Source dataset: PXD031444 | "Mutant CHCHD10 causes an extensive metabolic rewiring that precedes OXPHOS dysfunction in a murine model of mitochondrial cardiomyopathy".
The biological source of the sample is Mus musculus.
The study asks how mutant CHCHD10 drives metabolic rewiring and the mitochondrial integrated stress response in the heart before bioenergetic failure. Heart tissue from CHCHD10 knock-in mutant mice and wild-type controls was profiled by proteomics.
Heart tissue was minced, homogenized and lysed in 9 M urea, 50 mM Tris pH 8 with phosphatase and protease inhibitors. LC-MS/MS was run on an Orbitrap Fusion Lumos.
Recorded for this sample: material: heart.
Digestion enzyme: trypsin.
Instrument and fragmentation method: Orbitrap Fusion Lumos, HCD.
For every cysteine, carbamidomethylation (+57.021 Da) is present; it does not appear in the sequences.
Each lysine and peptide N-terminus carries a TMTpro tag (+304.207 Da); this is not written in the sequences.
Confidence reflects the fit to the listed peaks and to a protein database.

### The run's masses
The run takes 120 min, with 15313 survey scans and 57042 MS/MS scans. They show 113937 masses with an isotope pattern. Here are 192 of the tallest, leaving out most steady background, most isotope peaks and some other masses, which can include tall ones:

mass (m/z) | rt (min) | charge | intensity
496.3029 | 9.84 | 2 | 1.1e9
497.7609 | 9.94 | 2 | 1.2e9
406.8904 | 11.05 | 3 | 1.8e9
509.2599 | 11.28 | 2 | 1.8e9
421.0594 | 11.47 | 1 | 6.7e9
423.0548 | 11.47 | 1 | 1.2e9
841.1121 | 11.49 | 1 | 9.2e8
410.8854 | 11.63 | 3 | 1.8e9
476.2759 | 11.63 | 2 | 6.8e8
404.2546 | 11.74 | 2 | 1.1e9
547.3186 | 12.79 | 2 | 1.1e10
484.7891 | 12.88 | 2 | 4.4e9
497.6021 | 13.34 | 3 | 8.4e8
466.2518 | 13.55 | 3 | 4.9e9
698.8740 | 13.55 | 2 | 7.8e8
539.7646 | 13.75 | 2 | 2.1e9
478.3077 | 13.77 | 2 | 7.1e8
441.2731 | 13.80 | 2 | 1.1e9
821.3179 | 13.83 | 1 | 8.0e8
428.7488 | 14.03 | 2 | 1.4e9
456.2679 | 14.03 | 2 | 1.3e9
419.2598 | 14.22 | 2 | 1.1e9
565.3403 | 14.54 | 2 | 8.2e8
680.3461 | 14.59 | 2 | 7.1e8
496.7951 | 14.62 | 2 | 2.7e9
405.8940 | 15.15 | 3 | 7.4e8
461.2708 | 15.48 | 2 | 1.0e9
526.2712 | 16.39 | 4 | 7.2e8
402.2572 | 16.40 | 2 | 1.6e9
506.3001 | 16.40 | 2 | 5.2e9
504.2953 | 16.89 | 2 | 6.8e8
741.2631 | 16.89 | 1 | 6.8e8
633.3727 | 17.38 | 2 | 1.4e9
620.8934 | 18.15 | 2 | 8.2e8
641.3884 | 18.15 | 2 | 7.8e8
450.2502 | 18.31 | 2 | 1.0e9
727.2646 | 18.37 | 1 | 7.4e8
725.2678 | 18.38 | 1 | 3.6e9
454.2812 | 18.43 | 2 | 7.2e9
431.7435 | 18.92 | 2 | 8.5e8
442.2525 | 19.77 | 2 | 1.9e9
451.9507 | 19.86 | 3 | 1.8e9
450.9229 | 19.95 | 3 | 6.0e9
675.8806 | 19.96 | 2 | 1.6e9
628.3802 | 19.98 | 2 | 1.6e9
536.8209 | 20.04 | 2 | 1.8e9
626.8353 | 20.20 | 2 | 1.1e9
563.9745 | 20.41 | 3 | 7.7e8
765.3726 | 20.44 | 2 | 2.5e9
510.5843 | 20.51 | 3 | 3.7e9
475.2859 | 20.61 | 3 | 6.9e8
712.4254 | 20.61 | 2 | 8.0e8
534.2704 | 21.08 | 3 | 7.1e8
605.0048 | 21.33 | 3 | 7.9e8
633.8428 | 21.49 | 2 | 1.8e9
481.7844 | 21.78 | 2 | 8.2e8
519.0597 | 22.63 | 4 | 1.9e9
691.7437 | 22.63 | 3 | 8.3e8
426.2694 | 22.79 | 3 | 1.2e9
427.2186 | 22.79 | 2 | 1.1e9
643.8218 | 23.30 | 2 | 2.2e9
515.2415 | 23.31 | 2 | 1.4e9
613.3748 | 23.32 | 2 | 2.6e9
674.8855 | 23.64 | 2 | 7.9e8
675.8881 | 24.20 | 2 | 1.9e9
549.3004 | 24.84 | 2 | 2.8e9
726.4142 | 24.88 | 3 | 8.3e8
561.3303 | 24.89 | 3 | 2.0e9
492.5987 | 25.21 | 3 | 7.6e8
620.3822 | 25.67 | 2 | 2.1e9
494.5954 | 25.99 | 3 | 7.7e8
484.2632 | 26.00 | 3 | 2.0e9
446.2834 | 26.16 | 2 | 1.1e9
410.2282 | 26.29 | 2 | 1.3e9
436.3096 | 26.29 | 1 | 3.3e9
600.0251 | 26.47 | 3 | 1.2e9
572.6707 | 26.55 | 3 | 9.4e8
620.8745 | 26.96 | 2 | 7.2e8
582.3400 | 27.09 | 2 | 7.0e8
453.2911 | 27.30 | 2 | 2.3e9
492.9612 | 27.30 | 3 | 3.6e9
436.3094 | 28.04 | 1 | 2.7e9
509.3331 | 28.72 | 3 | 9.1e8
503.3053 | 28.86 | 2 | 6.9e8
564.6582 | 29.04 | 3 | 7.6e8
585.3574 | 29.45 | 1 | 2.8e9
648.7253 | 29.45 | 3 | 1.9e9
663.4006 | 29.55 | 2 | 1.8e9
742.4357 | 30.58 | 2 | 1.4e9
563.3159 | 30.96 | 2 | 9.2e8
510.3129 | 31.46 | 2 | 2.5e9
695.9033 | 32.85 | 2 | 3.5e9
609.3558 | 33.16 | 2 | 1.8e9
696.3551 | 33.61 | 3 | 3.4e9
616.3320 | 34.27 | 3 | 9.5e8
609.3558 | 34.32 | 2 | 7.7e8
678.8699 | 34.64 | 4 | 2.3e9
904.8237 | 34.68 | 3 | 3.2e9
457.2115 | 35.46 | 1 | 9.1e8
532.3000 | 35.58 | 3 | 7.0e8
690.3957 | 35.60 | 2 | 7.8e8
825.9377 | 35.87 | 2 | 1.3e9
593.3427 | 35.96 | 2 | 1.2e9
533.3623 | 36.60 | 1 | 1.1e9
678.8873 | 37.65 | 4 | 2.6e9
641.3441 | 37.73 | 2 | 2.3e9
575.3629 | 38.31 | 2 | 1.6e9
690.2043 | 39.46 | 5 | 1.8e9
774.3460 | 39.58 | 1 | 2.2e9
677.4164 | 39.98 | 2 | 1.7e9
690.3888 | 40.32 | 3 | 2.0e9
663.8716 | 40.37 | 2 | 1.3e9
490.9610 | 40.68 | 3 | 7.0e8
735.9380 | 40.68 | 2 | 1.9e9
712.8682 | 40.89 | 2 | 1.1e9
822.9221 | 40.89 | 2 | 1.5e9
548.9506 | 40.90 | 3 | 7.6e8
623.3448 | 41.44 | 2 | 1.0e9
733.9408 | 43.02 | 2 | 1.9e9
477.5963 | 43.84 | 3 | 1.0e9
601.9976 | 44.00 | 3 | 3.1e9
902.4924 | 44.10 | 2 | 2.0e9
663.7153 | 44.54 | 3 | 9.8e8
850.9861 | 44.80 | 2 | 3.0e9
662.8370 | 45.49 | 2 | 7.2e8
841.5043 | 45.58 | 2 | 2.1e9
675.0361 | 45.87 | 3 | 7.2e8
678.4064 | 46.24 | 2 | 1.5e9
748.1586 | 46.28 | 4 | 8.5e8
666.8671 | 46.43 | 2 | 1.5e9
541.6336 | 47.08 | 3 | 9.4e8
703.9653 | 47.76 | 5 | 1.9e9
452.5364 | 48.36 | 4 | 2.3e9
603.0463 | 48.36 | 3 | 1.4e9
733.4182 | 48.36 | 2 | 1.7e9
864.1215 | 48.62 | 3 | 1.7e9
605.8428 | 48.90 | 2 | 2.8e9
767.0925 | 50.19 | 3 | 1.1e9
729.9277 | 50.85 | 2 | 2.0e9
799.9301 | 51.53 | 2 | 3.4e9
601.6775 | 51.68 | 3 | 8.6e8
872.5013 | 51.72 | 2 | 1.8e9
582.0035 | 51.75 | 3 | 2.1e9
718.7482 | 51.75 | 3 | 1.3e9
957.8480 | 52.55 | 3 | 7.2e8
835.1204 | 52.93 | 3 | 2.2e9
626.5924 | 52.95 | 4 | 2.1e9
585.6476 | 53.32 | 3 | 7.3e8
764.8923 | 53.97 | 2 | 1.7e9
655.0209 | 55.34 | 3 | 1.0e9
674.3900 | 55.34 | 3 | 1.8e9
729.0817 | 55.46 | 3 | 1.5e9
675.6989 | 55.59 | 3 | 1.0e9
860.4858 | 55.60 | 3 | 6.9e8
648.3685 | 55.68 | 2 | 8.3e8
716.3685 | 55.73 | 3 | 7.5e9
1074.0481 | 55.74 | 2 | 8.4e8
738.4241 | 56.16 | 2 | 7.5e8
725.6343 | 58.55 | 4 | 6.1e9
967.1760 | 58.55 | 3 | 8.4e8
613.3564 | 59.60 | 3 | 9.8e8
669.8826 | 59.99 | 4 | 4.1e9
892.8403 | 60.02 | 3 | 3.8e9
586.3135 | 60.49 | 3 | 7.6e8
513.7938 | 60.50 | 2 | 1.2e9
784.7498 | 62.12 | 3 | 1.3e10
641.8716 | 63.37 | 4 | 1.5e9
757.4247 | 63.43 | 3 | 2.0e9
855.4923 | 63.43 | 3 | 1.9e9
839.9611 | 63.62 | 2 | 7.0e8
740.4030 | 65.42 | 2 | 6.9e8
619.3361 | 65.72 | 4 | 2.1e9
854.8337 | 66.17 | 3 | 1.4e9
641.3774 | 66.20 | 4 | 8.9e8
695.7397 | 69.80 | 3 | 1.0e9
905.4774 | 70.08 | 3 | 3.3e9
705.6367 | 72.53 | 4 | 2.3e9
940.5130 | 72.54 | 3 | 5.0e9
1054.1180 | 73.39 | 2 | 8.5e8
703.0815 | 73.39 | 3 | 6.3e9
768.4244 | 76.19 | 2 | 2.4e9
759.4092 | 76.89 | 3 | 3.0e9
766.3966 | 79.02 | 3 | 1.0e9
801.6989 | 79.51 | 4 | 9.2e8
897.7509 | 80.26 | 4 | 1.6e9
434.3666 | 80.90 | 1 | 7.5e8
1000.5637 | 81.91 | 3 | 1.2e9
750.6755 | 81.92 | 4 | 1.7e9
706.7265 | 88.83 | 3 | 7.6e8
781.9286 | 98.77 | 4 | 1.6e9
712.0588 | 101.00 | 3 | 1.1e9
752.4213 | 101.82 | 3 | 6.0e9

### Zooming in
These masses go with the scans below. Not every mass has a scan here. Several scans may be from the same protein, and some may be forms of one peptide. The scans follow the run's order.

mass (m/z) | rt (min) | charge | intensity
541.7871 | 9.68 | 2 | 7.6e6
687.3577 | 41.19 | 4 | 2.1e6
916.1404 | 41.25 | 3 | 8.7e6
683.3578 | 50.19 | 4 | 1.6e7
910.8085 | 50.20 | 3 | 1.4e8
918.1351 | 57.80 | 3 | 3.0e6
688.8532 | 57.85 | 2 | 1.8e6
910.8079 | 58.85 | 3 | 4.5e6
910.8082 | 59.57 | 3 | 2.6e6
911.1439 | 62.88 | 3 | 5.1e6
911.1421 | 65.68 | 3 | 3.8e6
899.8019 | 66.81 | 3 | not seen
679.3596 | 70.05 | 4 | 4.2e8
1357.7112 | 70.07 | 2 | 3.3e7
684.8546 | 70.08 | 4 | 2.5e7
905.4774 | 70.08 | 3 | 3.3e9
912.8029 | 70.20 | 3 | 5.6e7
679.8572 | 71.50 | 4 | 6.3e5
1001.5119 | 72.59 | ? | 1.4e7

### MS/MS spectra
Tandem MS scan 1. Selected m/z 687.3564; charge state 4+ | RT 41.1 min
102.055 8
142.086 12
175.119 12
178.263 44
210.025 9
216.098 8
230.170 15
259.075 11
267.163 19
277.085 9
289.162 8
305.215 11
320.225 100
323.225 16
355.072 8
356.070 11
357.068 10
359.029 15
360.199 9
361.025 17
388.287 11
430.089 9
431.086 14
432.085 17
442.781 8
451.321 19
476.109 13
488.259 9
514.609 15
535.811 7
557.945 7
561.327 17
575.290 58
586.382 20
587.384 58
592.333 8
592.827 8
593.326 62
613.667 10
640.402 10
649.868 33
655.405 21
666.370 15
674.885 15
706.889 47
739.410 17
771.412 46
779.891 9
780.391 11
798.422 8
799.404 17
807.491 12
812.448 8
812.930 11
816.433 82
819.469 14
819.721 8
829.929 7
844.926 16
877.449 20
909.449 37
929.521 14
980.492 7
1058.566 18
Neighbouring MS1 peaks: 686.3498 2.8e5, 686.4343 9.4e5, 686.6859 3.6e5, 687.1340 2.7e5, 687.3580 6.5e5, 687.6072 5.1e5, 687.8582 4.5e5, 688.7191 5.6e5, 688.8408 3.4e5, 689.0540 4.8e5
Peaks accounted for: 175.119: y1 +R | 289.162: y2 +N | 360.199: y3 +A | 488.259: y4 +Q | 575.290: y5 +S | 816.433: y7 +QL | 929.521: y8 +I | 1058.566: y9 +E | 442.781: b2 2+ +KM[Oxidation] | 535.811: b4 2+ +EG | 593.326: b5 2+ +D | 649.868: b6 2+ +L | 706.889: b7 2+ +N | 771.412: b8 2+ +E | 844.926: b9 2+ +M[Oxidation] | 909.449: b10 2+ +E | 798.422: y7-H2O | 799.404: y7-NH3 | 216.098: internal SQ | 259.075: internal M[Oxidation]E-H2O | 277.085: internal M[Oxidation]E | 102.055: imm E | 305.215: intact tag
Likeliest peptide: KM[Oxidation]EGDLNEM[Oxidation]EIQLSQANR (99%)

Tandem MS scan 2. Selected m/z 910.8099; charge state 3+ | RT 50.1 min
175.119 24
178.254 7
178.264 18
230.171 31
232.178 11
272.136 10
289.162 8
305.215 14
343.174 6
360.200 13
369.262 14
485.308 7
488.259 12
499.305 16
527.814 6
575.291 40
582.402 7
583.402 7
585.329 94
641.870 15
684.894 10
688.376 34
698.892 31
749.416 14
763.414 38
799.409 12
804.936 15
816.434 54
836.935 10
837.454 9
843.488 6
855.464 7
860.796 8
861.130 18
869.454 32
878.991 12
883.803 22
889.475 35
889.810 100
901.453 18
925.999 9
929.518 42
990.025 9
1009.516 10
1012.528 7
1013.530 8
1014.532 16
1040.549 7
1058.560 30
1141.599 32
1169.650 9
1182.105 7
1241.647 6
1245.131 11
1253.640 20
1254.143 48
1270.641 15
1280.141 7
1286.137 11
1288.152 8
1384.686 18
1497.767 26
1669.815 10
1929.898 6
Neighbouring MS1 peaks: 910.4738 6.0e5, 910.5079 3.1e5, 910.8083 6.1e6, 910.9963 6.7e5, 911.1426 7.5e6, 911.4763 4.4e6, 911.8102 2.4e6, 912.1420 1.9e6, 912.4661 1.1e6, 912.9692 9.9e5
Against scan 1, the neutral mass is about 15.99 Da lighter. The peaks in common include scan 1's y1, y2, y3, y4, y5, y7, y8 and y9. Shifted by that mass, divided by the ion's charge: that scan's b4 2+ to 527.814, b5 2+ to 585.329, b6 2+ to 641.870, b7 2+ to 698.892, b8 2+ to 763.414.
Peaks accounted for: 175.119: y1 +R | 289.162: y2 +N | 360.200: y3 +A | 488.259: y4 +Q | 575.291: y5 +S | 688.376: y6 +L | 816.434: y7 +Q | 929.518: y8 +I | 1058.560: y9 +E | 369.262: b1 2+ +K | 499.305: b3 2+ +ME | 527.814: b4 2+ +G | 1169.650: b5 +D | 585.329: b5 2+ | 641.870: b6 2+ +L | 698.892: b7 2+ +N | 763.414: b8 2+ +E | 836.935: b9 2+ +M[Oxidation] | 901.453: b10 2+ +E | 272.136: y2-NH3 | 343.174: y3-NH3 | 799.409: y7-NH3 | 1040.549: y9-H2O | 1141.599: y10-CH4SO | 1270.641: y11-CH4SO | 1384.686: y12-CH4SO | 1497.767: y13-CH4SO | 1669.815: y15-CH4SO | 1929.898: y17-CH4SO | 889.475: p-CH4SO 3+ | 305.215: intact tag | 889.810: p-CH4SO 3+ iso1
Likeliest peptide: KMEGDLNEM[Oxidation]EIQLSQANR (99%)

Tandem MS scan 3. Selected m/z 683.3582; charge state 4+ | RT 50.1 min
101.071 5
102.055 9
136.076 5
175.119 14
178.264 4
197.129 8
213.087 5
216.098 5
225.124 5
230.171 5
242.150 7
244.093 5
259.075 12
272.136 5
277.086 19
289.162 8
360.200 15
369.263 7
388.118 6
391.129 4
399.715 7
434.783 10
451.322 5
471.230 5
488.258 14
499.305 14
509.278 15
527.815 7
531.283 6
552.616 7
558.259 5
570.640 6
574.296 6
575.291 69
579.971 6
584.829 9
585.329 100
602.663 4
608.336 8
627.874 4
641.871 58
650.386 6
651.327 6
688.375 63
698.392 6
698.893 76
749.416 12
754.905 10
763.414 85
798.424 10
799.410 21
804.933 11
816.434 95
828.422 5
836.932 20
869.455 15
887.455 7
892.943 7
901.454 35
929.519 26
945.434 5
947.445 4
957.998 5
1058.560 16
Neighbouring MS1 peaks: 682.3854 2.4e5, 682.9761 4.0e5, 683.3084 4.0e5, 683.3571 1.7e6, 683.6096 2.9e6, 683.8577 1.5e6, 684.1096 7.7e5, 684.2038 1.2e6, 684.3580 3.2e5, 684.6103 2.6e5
Same neutral mass as scan 2, at another charge and at about the same time. Recurring here: scan 2's y2, y3, y4, y5, y6, y7, y8 and y9.
Peaks accounted for: 175.119: y1 +R | 289.162: y2 +N | 360.200: y3 +A | 488.258: y4 +Q | 575.291: y5 +S | 688.375: y6 +L | 816.434: y7 +Q | 929.519: y8 +I | 1058.560: y9 +E | 369.263: b1 2+ +K | 434.783: b2 2+ +M | 499.305: b3 2+ +E | 527.815: b4 2+ +G | 585.329: b5 2+ +D | 641.871: b6 2+ +L | 698.893: b7 2+ +N | 763.414: b8 2+ +E | 836.932: b9 2+ +M[Oxidation] | 901.454: b10 2+ +E | 957.998: b11 2+ +I | 272.136: y2-NH3 | 471.230: y4-NH3 | 558.259: y5-NH3 | 798.424: y7-H2O | 799.410: y7-NH3 | 399.715: y7-H2O 2+ | 754.905: b8-NH3 2+ | 828.422: b9-NH3 2+ | 892.943: b10-NH3 2+ | 216.098: internal SQ | 242.150: internal IQ | 244.093: internal NE | 259.075: internal EM[Oxidation]-H2O | 277.086: internal EM[Oxidation] | 391.129: internal NEM[Oxidation] | 101.071: imm Q | 102.055: imm E
Likeliest peptide: KMEGDLNEM[Oxidation]EIQLSQANR (99%)

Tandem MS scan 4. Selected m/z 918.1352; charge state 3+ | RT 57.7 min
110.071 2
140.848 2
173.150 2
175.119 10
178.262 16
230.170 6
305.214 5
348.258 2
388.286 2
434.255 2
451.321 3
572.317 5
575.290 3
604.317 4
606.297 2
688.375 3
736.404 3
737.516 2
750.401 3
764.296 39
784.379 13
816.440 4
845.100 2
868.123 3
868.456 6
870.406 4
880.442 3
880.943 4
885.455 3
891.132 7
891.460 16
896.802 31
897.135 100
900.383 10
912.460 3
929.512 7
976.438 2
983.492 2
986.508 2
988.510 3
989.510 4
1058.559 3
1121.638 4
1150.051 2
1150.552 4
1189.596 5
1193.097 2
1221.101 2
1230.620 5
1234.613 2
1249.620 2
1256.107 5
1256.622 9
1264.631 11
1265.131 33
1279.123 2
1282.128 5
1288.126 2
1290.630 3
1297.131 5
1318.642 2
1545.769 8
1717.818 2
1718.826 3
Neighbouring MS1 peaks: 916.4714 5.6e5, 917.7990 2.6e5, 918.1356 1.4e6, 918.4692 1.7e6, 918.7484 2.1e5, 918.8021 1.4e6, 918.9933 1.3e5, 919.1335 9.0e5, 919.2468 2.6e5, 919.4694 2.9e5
Peaks accounted for: 175.119: y1 +R | 575.290: y5 | 688.375: y6 +L | 816.440: y7 +Q | 929.512: y8 +I | 1058.559: y9 +E | 1189.596: y10 +M | 1318.642: y11 +E | 1545.769: y13 +LN | 870.406: y15 2+ +GD[Cation:Na] | 737.516: b1 +K | 604.317: b5 2+ | 896.802: p-CH4SO 3+ | 305.214: intact tag
Likeliest peptide: KM[Oxidation]EGDLNEMEIQLSQANR + a sodium ion in place of a proton (+21.982 Da) (site open) (40%)

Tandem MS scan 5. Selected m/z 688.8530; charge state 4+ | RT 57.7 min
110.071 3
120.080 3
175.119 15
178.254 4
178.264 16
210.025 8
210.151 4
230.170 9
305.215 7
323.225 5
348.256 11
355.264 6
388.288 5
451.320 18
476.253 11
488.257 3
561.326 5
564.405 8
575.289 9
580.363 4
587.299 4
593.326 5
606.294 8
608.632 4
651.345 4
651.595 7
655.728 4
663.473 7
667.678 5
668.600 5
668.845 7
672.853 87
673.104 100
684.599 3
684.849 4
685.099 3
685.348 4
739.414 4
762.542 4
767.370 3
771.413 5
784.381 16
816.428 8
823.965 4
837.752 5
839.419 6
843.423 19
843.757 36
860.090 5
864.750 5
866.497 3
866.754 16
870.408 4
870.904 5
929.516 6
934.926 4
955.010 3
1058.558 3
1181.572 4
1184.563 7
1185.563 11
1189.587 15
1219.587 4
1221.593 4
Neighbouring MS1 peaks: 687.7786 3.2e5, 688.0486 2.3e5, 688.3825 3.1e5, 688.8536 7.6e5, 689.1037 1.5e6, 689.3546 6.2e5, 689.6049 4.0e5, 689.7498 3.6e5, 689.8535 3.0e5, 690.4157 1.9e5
Peaks accounted for: none made
Likeliest peptide: unidentified

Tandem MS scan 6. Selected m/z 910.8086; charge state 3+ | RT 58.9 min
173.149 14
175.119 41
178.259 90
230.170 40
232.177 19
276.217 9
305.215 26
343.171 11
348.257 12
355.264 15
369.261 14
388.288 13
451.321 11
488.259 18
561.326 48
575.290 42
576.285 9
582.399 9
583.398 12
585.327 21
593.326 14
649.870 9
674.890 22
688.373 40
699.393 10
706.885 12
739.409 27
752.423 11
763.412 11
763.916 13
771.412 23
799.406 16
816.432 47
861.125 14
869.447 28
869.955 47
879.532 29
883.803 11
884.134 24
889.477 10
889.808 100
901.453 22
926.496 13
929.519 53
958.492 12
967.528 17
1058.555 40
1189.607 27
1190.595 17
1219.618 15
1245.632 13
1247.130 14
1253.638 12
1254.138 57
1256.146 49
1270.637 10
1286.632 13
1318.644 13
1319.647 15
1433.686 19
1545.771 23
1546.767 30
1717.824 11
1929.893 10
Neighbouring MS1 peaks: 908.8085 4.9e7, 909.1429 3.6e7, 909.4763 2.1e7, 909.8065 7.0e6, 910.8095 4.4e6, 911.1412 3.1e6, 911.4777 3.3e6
Same neutral mass as scan 3, at another charge, but 9 min later. A modification may sit on another residue here, which would move the fragments between the two sites. Shared peaks include scan 3's b10 2+, y1, y4, y5, y6, y7, y8 and y9.
Peaks accounted for: 175.119: y1 +R | 488.259: y4 +QAN | 575.290: y5 +S | 688.373: y6 +L | 816.432: y7 +Q | 929.519: y8 +I | 1058.555: y9 +E | 1189.607: y10 +M | 1318.644: y11 +E | 1545.771: y13 +LN | 1717.824: y15 +GD | 369.261: b1 2+ +K | 593.326: b5 2+ | 649.870: b6 2+ +L | 706.885: b7 2+ +N | 771.412: b8 2+ +E | 901.453: b10 2+ +ME | 343.171: y3-NH3 | 799.406: y7-NH3 | 1929.893: y17-CH4SO | 889.477: p-CH4SO 3+ | 305.215: intact tag | 1319.647: y11 iso1 | 1546.767: y13 iso1
Likeliest peptide: KM[Oxidation]EGDLNEMEIQLSQANR (99%)

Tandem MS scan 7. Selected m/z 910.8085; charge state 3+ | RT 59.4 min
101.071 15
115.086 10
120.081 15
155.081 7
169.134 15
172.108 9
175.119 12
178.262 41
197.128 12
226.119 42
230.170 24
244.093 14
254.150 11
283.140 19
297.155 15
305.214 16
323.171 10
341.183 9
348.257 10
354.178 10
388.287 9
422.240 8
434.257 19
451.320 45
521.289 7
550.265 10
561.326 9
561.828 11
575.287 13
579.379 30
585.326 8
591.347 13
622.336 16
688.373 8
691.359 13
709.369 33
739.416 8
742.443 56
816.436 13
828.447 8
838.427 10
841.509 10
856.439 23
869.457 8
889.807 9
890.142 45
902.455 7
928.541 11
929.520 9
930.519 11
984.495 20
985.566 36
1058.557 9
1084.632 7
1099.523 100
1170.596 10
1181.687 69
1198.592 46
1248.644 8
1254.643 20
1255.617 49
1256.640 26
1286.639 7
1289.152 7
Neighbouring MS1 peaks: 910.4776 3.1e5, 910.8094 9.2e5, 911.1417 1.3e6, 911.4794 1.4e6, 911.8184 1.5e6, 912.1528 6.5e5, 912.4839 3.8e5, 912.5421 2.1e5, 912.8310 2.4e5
The same neutral mass as scan 3, at another charge, but 9 min later. Recurring here: scan 3's b5 2+, y1, y5, y6, y7, y8 and y9.
Peaks accounted for: 175.119: y1 +R | 575.287: y5 | 688.373: y6 +L | 816.436: y7 +Q | 929.520: y8 +I | 1058.557: y9 +E | 585.326: b5 2+ | 101.071: imm Q | 305.214: intact tag | 930.519: y8 iso1
Likeliest peptide: KMEGDLNEM[Oxidation]EIQLSQANR (85%)

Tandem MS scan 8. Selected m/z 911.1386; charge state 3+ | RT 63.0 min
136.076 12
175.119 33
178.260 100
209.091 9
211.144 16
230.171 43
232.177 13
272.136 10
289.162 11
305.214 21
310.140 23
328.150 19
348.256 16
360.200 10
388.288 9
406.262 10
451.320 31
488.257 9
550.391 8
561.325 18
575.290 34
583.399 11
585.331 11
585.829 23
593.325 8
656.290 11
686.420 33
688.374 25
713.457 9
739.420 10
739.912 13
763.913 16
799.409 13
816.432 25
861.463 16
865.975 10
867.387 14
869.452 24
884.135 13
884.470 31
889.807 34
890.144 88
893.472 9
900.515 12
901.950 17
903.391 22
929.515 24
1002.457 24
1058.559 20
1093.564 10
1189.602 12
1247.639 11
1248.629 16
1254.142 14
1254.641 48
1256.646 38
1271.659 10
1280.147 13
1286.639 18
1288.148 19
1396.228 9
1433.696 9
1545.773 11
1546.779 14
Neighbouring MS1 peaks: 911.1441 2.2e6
Against scan 2, the neutral mass is about 0.99 Da heavier. The peaks in common include that scan's y2, y3, y4, y5, y6, y7, y8 and y9. Shifted by that mass, divided by the ion's charge: scan 2's b10 2+ to 901.950.
Peaks accounted for: 175.119: y1 +R | 289.162: y2 +N | 360.200: y3 +A | 488.257: y4 +Q | 575.290: y5 +S | 688.374: y6 +L | 816.432: y7 +Q | 929.515: y8 +I | 1058.559: y9 +E | 1189.602: y10 +M | 593.325: b5 2+ | 901.950: b10 2+ | 272.136: y2-NH3 | 799.409: y7-NH3 | 889.807: p-CH4SO 3+ | 305.214: intact tag | 890.144: p-CH4SO 3+ iso1
Likeliest peptide: KM[Oxidation]EGDLN[Deamidated]EMEIQLSQANR (50%) or KM[Oxidation]EGDLNEMEIQLSQANR via the M+1 peak (40%) or KMEGDLN[Deamidated]EM[Oxidation]EIQLSQANR (5%)

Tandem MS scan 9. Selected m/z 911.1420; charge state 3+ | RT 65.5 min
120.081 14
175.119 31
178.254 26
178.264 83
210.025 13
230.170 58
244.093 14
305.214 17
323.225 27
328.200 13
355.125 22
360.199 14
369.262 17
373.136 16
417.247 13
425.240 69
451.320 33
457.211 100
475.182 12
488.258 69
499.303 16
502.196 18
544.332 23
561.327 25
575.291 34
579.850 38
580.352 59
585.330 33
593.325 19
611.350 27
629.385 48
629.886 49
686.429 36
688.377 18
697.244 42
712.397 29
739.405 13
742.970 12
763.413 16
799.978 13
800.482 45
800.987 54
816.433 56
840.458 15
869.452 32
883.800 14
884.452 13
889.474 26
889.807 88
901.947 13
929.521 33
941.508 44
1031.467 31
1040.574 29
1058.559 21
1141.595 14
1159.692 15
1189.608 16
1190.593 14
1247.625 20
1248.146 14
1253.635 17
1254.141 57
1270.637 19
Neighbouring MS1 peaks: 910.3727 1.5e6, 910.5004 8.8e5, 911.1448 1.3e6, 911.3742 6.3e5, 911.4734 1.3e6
Peaks accounted for: 175.119: y1 +R | 360.199: y3 +AN | 488.258: y4 +Q | 575.291: y5 +S | 688.377: y6 +L | 816.433: y7 +Q | 929.521: y8 +I | 1058.559: y9 +E | 1189.608: y10 +M | 369.262: b1 2+ +K | 593.325: b5 2+ | 889.474: p-CH4SO 3+ | 305.214: intact tag | 889.807: p-CH4SO 3+ iso1
Likeliest peptide: KM[Oxidation]EGDLNEMEIQLSQANR via the M+1 peak (65%) or KMEGDLN[Deamidated]EM[Oxidation]EIQLSQANR (20%)

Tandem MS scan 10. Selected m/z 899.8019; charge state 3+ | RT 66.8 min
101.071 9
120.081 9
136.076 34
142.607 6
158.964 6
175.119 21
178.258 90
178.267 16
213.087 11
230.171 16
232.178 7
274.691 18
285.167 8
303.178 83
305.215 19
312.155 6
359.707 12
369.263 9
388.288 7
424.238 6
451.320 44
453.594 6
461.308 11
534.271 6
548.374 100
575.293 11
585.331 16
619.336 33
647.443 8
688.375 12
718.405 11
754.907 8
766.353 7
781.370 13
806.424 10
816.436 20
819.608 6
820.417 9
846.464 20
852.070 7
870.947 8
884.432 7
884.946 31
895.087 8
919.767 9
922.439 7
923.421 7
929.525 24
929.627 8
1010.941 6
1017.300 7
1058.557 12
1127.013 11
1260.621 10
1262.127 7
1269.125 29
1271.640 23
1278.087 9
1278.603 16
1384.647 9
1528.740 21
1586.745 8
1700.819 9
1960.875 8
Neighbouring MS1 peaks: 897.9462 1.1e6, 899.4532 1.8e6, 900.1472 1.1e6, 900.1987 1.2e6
Against scan 7, this peptide measures about 33.02 Da lighter. Shared peaks include scan 7's b5 2+, y1, y5, y6, y7, y8 and y9.
Peaks accounted for: 175.119: y1 +R | 575.293: y5 | 688.375: y6 +L | 816.436: y7 +Q | 929.525: y8 +I | 1058.557: y9 +E | 1528.740: y13 | 1700.819: y15 +GD | 1960.875: y17 +ME | 369.263: b1 2+ +K | 585.331: b5 2+ | 754.907: b8 2+ +LN[Ammonia-loss]E | 820.417: b9 2+ +M | 884.946: b10 2+ +E | 1262.127: b17 2+ | 101.071: imm Q | 305.215: intact tag
Likeliest peptide: KMEGDLN[Ammonia-loss]EMEIQLSQANR (70%)

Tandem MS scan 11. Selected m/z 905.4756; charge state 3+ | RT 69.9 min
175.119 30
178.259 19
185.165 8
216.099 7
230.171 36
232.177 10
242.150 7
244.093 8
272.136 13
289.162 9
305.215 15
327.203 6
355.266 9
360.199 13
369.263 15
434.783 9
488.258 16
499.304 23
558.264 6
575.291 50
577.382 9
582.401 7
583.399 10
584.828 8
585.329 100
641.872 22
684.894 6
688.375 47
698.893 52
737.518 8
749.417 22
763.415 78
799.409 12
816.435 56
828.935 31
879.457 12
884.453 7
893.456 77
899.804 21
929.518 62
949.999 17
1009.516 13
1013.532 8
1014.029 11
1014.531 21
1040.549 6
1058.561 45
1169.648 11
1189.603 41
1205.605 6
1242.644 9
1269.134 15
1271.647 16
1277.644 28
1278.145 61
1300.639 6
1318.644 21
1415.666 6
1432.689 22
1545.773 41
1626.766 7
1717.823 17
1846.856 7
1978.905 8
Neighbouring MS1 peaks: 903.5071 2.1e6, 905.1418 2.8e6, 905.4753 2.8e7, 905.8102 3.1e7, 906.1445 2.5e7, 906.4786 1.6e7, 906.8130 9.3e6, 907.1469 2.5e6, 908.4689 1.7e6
Compared with scan 7, the neutral mass is about 16.00 Da lighter. The peaks in common include that scan's b5 2+, y1, y5, y6, y7, y8 and y9.
Peaks accounted for: 175.119: y1 +R | 289.162: y2 +N | 360.199: y3 +A | 488.258: y4 +Q | 575.291: y5 +S | 688.375: y6 +L | 816.435: y7 +Q | 929.518: y8 +I | 1058.561: y9 +E | 1189.603: y10 +M | 1318.644: y11 +E | 1432.689: y12 +N | 1545.773: y13 +L | 1717.823: y15 +GD | 1846.856: y16 +E | 737.518: b1 +K | 369.263: b1 2+ | 434.783: b2 2+ +M | 499.304: b3 2+ +E | 1169.648: b5 +GD | 585.329: b5 2+ | 641.872: b6 2+ +L | 698.893: b7 2+ +N | 763.415: b8 2+ +E | 828.935: b9 2+ +M | 893.456: b10 2+ +E | 949.999: b11 2+ +I | 1014.029: b12 2+ +Q | 272.136: y2-NH3 | 558.264: y5-NH3 | 799.409: y7-NH3 | 1040.549: y9-H2O | 1300.639: y11-H2O | 1415.666: y12-NH3 | 884.453: b10-H2O 2+ | 899.804: p-NH3 3+ | 216.099: internal SQ | 242.150: internal IQ | 244.093: internal NE | 305.215: intact tag | 1014.531: b12 2+ iso1
Likeliest peptide: KMEGDLNEMEIQLSQANR (99%)

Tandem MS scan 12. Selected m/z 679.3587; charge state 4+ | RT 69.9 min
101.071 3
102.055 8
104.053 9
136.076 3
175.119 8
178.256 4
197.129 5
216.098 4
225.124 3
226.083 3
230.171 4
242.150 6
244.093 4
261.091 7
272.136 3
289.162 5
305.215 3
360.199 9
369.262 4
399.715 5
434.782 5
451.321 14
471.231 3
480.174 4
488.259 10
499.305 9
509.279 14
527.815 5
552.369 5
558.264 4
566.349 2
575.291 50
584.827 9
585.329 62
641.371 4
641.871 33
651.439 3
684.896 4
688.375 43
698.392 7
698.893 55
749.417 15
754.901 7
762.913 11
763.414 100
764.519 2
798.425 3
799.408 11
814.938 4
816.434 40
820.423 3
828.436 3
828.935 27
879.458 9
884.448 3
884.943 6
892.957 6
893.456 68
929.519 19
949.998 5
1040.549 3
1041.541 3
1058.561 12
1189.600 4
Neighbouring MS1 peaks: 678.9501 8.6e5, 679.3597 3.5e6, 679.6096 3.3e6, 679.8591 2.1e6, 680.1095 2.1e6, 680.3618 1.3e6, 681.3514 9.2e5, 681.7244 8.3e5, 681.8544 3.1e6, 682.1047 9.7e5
Same neutral mass as scan 11, in a different charge state and at about the same time. The peaks in common include scan 11's y3, y4, y5, y6, y7, y8, y9 and y10.
Peaks accounted for: 175.119: y1 +R | 289.162: y2 +N | 360.199: y3 +A | 488.259: y4 +Q | 575.291: y5 +S | 688.375: y6 +L | 816.434: y7 +Q | 929.519: y8 +I | 1058.561: y9 +E | 1189.600: y10 +M | 369.262: b1 2+ +K | 434.782: b2 2+ +M | 499.305: b3 2+ +E | 527.815: b4 2+ +G | 585.329: b5 2+ +D | 641.871: b6 2+ +L | 698.893: b7 2+ +N | 763.414: b8 2+ +E | 828.935: b9 2+ +M | 893.456: b10 2+ +E | 949.998: b11 2+ +I | 272.136: y2-NH3 | 471.231: y4-NH3 | 558.264: y5-NH3 | 798.425: y7-H2O | 799.408: y7-NH3 | 399.715: y7-H2O 2+ | 1040.549: y9-H2O | 1041.541: y9-NH3 | 754.901: b8-NH3 2+ | 820.423: b9-NH3 2+ | 884.448: b10-H2O 2+ | 884.943: b10-NH3 2+ | 216.098: internal SQ | 226.083: internal NE-H2O | 242.150: internal IQ | 244.093: internal NE | 261.091: internal ME | 101.071: imm Q | 102.055: imm E | 104.053: imm M | 305.215: intact tag
Likeliest peptide: KMEGDLNEMEIQLSQANR (99%)

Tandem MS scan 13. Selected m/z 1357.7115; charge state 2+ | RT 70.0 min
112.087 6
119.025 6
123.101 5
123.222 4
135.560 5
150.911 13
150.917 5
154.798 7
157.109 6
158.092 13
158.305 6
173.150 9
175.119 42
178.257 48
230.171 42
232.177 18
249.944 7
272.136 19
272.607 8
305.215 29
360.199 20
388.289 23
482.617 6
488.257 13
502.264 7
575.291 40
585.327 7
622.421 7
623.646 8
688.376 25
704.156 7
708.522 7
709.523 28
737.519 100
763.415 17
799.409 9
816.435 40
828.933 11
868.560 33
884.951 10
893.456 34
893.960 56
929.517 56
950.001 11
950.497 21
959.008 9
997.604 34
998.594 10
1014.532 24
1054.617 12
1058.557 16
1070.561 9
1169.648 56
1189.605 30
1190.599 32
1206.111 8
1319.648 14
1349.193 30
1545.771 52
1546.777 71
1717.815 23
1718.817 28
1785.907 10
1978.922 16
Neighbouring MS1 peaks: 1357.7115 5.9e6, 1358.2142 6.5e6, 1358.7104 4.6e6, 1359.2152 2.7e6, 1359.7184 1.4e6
Same neutral mass as scan 12, at another charge and at about the same time. The peaks in common include that scan's y3, y4, y5, y6, y7, y8, y9 and y10.
Peaks accounted for: 175.119: y1 +R | 360.199: y3 +AN | 488.257: y4 +Q | 575.291: y5 +S | 688.376: y6 +L | 816.435: y7 +Q | 929.517: y8 +I | 1058.557: y9 +E | 1189.605: y10 +M | 1545.771: y13 +LNE | 1717.815: y15 +GD | 737.519: b1 +K | 868.560: b2 +M | 997.604: b3 +E | 1054.617: b4 +G | 1169.648: b5 +D | 828.933: b9 2+ | 1785.907: b10 +E | 893.456: b10 2+ | 950.001: b11 2+ +I | 1070.561: b13 2+ +QL | 157.109: y1-H2O | 158.092: y1-NH3 | 272.136: y2-NH3 | 799.409: y7-NH3 | 884.951: b10-NH3 2+ | 709.523: a1 | 1349.193: p-NH3 2+ | 112.087: imm R-NH3 | 305.215: intact tag | 893.960: b10 2+ iso1 | 950.497: b11 2+ iso1 | 1190.599: y10 iso1 | 1546.777: y13 iso1 | 1718.817: y15 iso1
Likeliest peptide: KMEGDLNEMEIQLSQANR (99%)

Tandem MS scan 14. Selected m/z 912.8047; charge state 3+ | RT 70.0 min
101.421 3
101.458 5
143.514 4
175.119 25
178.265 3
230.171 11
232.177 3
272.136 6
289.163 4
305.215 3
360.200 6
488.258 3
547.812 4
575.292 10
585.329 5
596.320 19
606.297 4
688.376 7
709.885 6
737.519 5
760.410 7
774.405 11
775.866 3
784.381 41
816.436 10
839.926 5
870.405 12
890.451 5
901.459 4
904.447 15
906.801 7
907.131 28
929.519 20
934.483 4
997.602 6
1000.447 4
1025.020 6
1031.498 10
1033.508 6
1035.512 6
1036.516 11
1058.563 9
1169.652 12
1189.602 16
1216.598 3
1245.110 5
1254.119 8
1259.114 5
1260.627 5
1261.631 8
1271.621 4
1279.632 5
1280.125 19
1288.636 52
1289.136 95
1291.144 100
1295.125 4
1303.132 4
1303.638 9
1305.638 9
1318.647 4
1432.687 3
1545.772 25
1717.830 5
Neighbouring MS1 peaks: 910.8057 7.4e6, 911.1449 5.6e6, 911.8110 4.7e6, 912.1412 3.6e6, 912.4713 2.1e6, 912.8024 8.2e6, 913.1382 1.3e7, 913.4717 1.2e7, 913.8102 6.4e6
Compared with scan 13, the neutral mass is about 21.98 Da heavier. Shared peaks include scan 13's y4, y5, y6, y7, y8, y9, y10 and y13. Shifted by that mass, divided by the ion's charge: scan 13's b9 2+ to 839.926, b10 2+ to 904.447.
Peaks accounted for: 175.119: y1 +R | 289.163: y2 +N | 360.200: y3 +A | 488.258: y4 +Q | 575.292: y5 +S | 688.376: y6 +L | 816.436: y7 +Q | 929.519: y8 +I | 1058.563: y9 +E | 1189.602: y10 +M | 1318.647: y11 +E | 1432.687: y12 +N | 1545.772: y13 +L | 870.405: y15 2+ +GD[Cation:Na] | 1000.447: y17 2+ +ME | 737.519: b1 +K | 997.602: b3 +ME | 596.320: b5 2+ +GD[Cation:Na] | 709.885: b7 2+ +LN | 774.405: b8 2+ +E | 839.926: b9 2+ +M | 904.447: b10 2+ +E | 1025.020: b12 2+ +IQ | 272.136: y2-NH3 | 906.801: p-H2O 3+ | 907.131: p-NH3 3+ | 305.215: intact tag
Likeliest peptide: KMEGDLNEMEIQLSQANR plus a sodium ion in place of a proton (+21.982 Da), site not determined (90%)

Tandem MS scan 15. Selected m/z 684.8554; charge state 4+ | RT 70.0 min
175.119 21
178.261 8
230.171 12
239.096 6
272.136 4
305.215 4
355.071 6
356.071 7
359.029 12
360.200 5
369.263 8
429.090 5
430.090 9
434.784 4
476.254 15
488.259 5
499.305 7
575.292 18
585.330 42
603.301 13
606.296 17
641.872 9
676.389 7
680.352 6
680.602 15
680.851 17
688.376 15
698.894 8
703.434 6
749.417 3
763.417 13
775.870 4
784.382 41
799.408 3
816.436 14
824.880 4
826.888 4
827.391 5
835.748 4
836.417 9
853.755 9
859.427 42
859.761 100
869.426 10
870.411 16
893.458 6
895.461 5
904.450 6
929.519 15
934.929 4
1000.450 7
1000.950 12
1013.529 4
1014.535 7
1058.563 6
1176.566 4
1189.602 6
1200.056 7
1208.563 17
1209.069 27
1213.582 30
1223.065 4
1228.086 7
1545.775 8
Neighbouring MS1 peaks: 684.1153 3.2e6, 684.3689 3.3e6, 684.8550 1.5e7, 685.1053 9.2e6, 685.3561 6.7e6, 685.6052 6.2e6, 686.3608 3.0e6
The same neutral mass as scan 14, in a different charge state and at about the same time. A modification may sit on another residue here, which would move the fragments between the two sites. Shared peaks include that scan's y5, y6, y7, y8, y9, y10, y15 2+ and y17 2+.
Peaks accounted for: 175.119: y1 +R | 360.200: y3 +AN | 488.259: y4 +Q | 575.292: y5 +S | 688.376: y6 +L | 816.436: y7 +Q | 929.519: y8 +I | 1058.563: y9 +E | 1189.602: y10 +M | 784.382: y13 2+ +LNE[Cation:Na] | 870.411: y15 2+ +GD | 934.929: y16 2+ +E | 1000.450: y17 2+ +M | 369.263: b1 2+ +K | 434.784: b2 2+ +M | 499.305: b3 2+ +E | 585.330: b5 2+ +GD | 641.872: b6 2+ +L | 698.894: b7 2+ +N | 904.450: b10 2+ +E[Cation:Na]ME | 272.136: y2-NH3 | 799.408: y7-NH3 | 775.870: y13-NH3 2+ | 680.352: p-H2O 4+ | 680.602: p-NH3 4+ | 305.215: intact tag | 680.851: p-NH3 4+ iso1 | 1000.950: y17 2+ iso1
Likeliest peptide: KMEGDLNEMEIQLSQANR and a sodium ion in place of a proton (+21.982 Da), position not fixed by the fragments (90%)

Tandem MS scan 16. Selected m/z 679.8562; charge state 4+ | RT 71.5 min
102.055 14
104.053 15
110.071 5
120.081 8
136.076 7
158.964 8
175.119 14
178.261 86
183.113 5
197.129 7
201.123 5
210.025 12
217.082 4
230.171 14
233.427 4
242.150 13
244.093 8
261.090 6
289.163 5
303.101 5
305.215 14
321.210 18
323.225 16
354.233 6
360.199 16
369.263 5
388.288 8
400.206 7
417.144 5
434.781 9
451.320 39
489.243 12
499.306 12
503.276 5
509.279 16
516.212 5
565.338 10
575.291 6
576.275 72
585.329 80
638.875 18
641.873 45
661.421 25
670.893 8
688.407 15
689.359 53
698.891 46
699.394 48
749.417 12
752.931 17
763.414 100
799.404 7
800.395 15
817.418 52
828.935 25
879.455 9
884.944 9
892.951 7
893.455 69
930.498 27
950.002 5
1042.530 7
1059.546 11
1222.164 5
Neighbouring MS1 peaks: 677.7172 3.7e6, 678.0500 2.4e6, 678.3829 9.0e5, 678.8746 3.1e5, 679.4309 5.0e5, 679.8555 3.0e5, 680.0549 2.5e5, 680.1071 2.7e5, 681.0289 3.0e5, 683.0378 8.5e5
Peaks accounted for: 175.119: y1 +R | 289.163: y2 +N | 360.199: y3 +A | 489.243: y4 +Q[Deamidated] | 576.275: y5 +S | 689.359: y6 +L | 817.418: y7 +Q | 930.498: y8 +I | 1059.546: y9 +E | 369.263: b1 2+ +K | 434.781: b2 2+ +M | 499.306: b3 2+ +E | 585.329: b5 2+ +GD | 641.873: b6 2+ +L | 698.891: b7 2+ +N | 763.414: b8 2+ +E | 828.935: b9 2+ +M | 893.455: b10 2+ +E | 950.002: b11 2+ +I | 799.404: y7-H2O | 800.395: y7-NH3 | 400.206: y7-H2O 2+ | 884.944: b10-NH3 2+ | 183.113: internal LS-H2O | 201.123: internal LS | 217.082: internal SQ[Deamidated] | 242.150: internal IQ | 244.093: internal NE | 261.090: internal ME | 102.055: imm E | 104.053: imm M | 305.215: intact tag | 699.394: b7 2+ iso1
Likeliest peptide: KMEGDLNEMEIQLSQ[Deamidated]ANR via the M+1 peak (90%)

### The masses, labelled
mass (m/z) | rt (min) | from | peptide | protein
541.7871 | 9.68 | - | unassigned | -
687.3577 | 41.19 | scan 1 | KM[Oxidation]EGDLNEM[Oxidation]EIQLSQANR | Myh6
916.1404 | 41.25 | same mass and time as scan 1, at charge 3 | KM[Oxidation]EGDLNEM[Oxidation]EIQLSQANR | Myh6
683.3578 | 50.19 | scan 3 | KMEGDLNEM[Oxidation]EIQLSQANR | Myh6
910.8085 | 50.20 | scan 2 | KMEGDLNEM[Oxidation]EIQLSQANR | Myh6
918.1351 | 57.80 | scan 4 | KM[Oxidation]EGDLNEMEIQLSQANR with a sodium ion in place of a proton (+21.982 Da) (unlocalised) (only a guess) | Myh6, if the peptide is right
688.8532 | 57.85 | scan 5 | unassigned | -
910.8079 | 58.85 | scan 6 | KM[Oxidation]EGDLNEMEIQLSQANR | Myh6
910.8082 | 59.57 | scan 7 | KMEGDLNEM[Oxidation]EIQLSQANR | Myh6
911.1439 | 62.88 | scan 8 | KM[Oxidation]EGDLN[Deamidated]EMEIQLSQANR (modification uncertain) | Myh6
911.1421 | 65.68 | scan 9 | KM[Oxidation]EGDLNEMEIQLSQANR via the M+1 peak (modification uncertain) | Myh6
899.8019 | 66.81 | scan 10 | KMEGDLN[Ammonia-loss]EMEIQLSQANR (uncertain) | Myh6, if the peptide is right
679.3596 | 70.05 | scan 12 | KMEGDLNEMEIQLSQANR | Myh6
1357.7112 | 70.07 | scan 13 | KMEGDLNEMEIQLSQANR | Myh6
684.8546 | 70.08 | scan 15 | KMEGDLNEMEIQLSQANR with a sodium ion in place of a proton (+21.982 Da) (unlocalised) | Myh6
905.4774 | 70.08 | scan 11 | KMEGDLNEMEIQLSQANR | Myh6
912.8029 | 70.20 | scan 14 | KMEGDLNEMEIQLSQANR + a sodium ion in place of a proton (+21.982 Da) (site open) | Myh6
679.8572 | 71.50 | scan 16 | KMEGDLNEMEIQLSQ[Deamidated]ANR via the M+1 peak | Myh6
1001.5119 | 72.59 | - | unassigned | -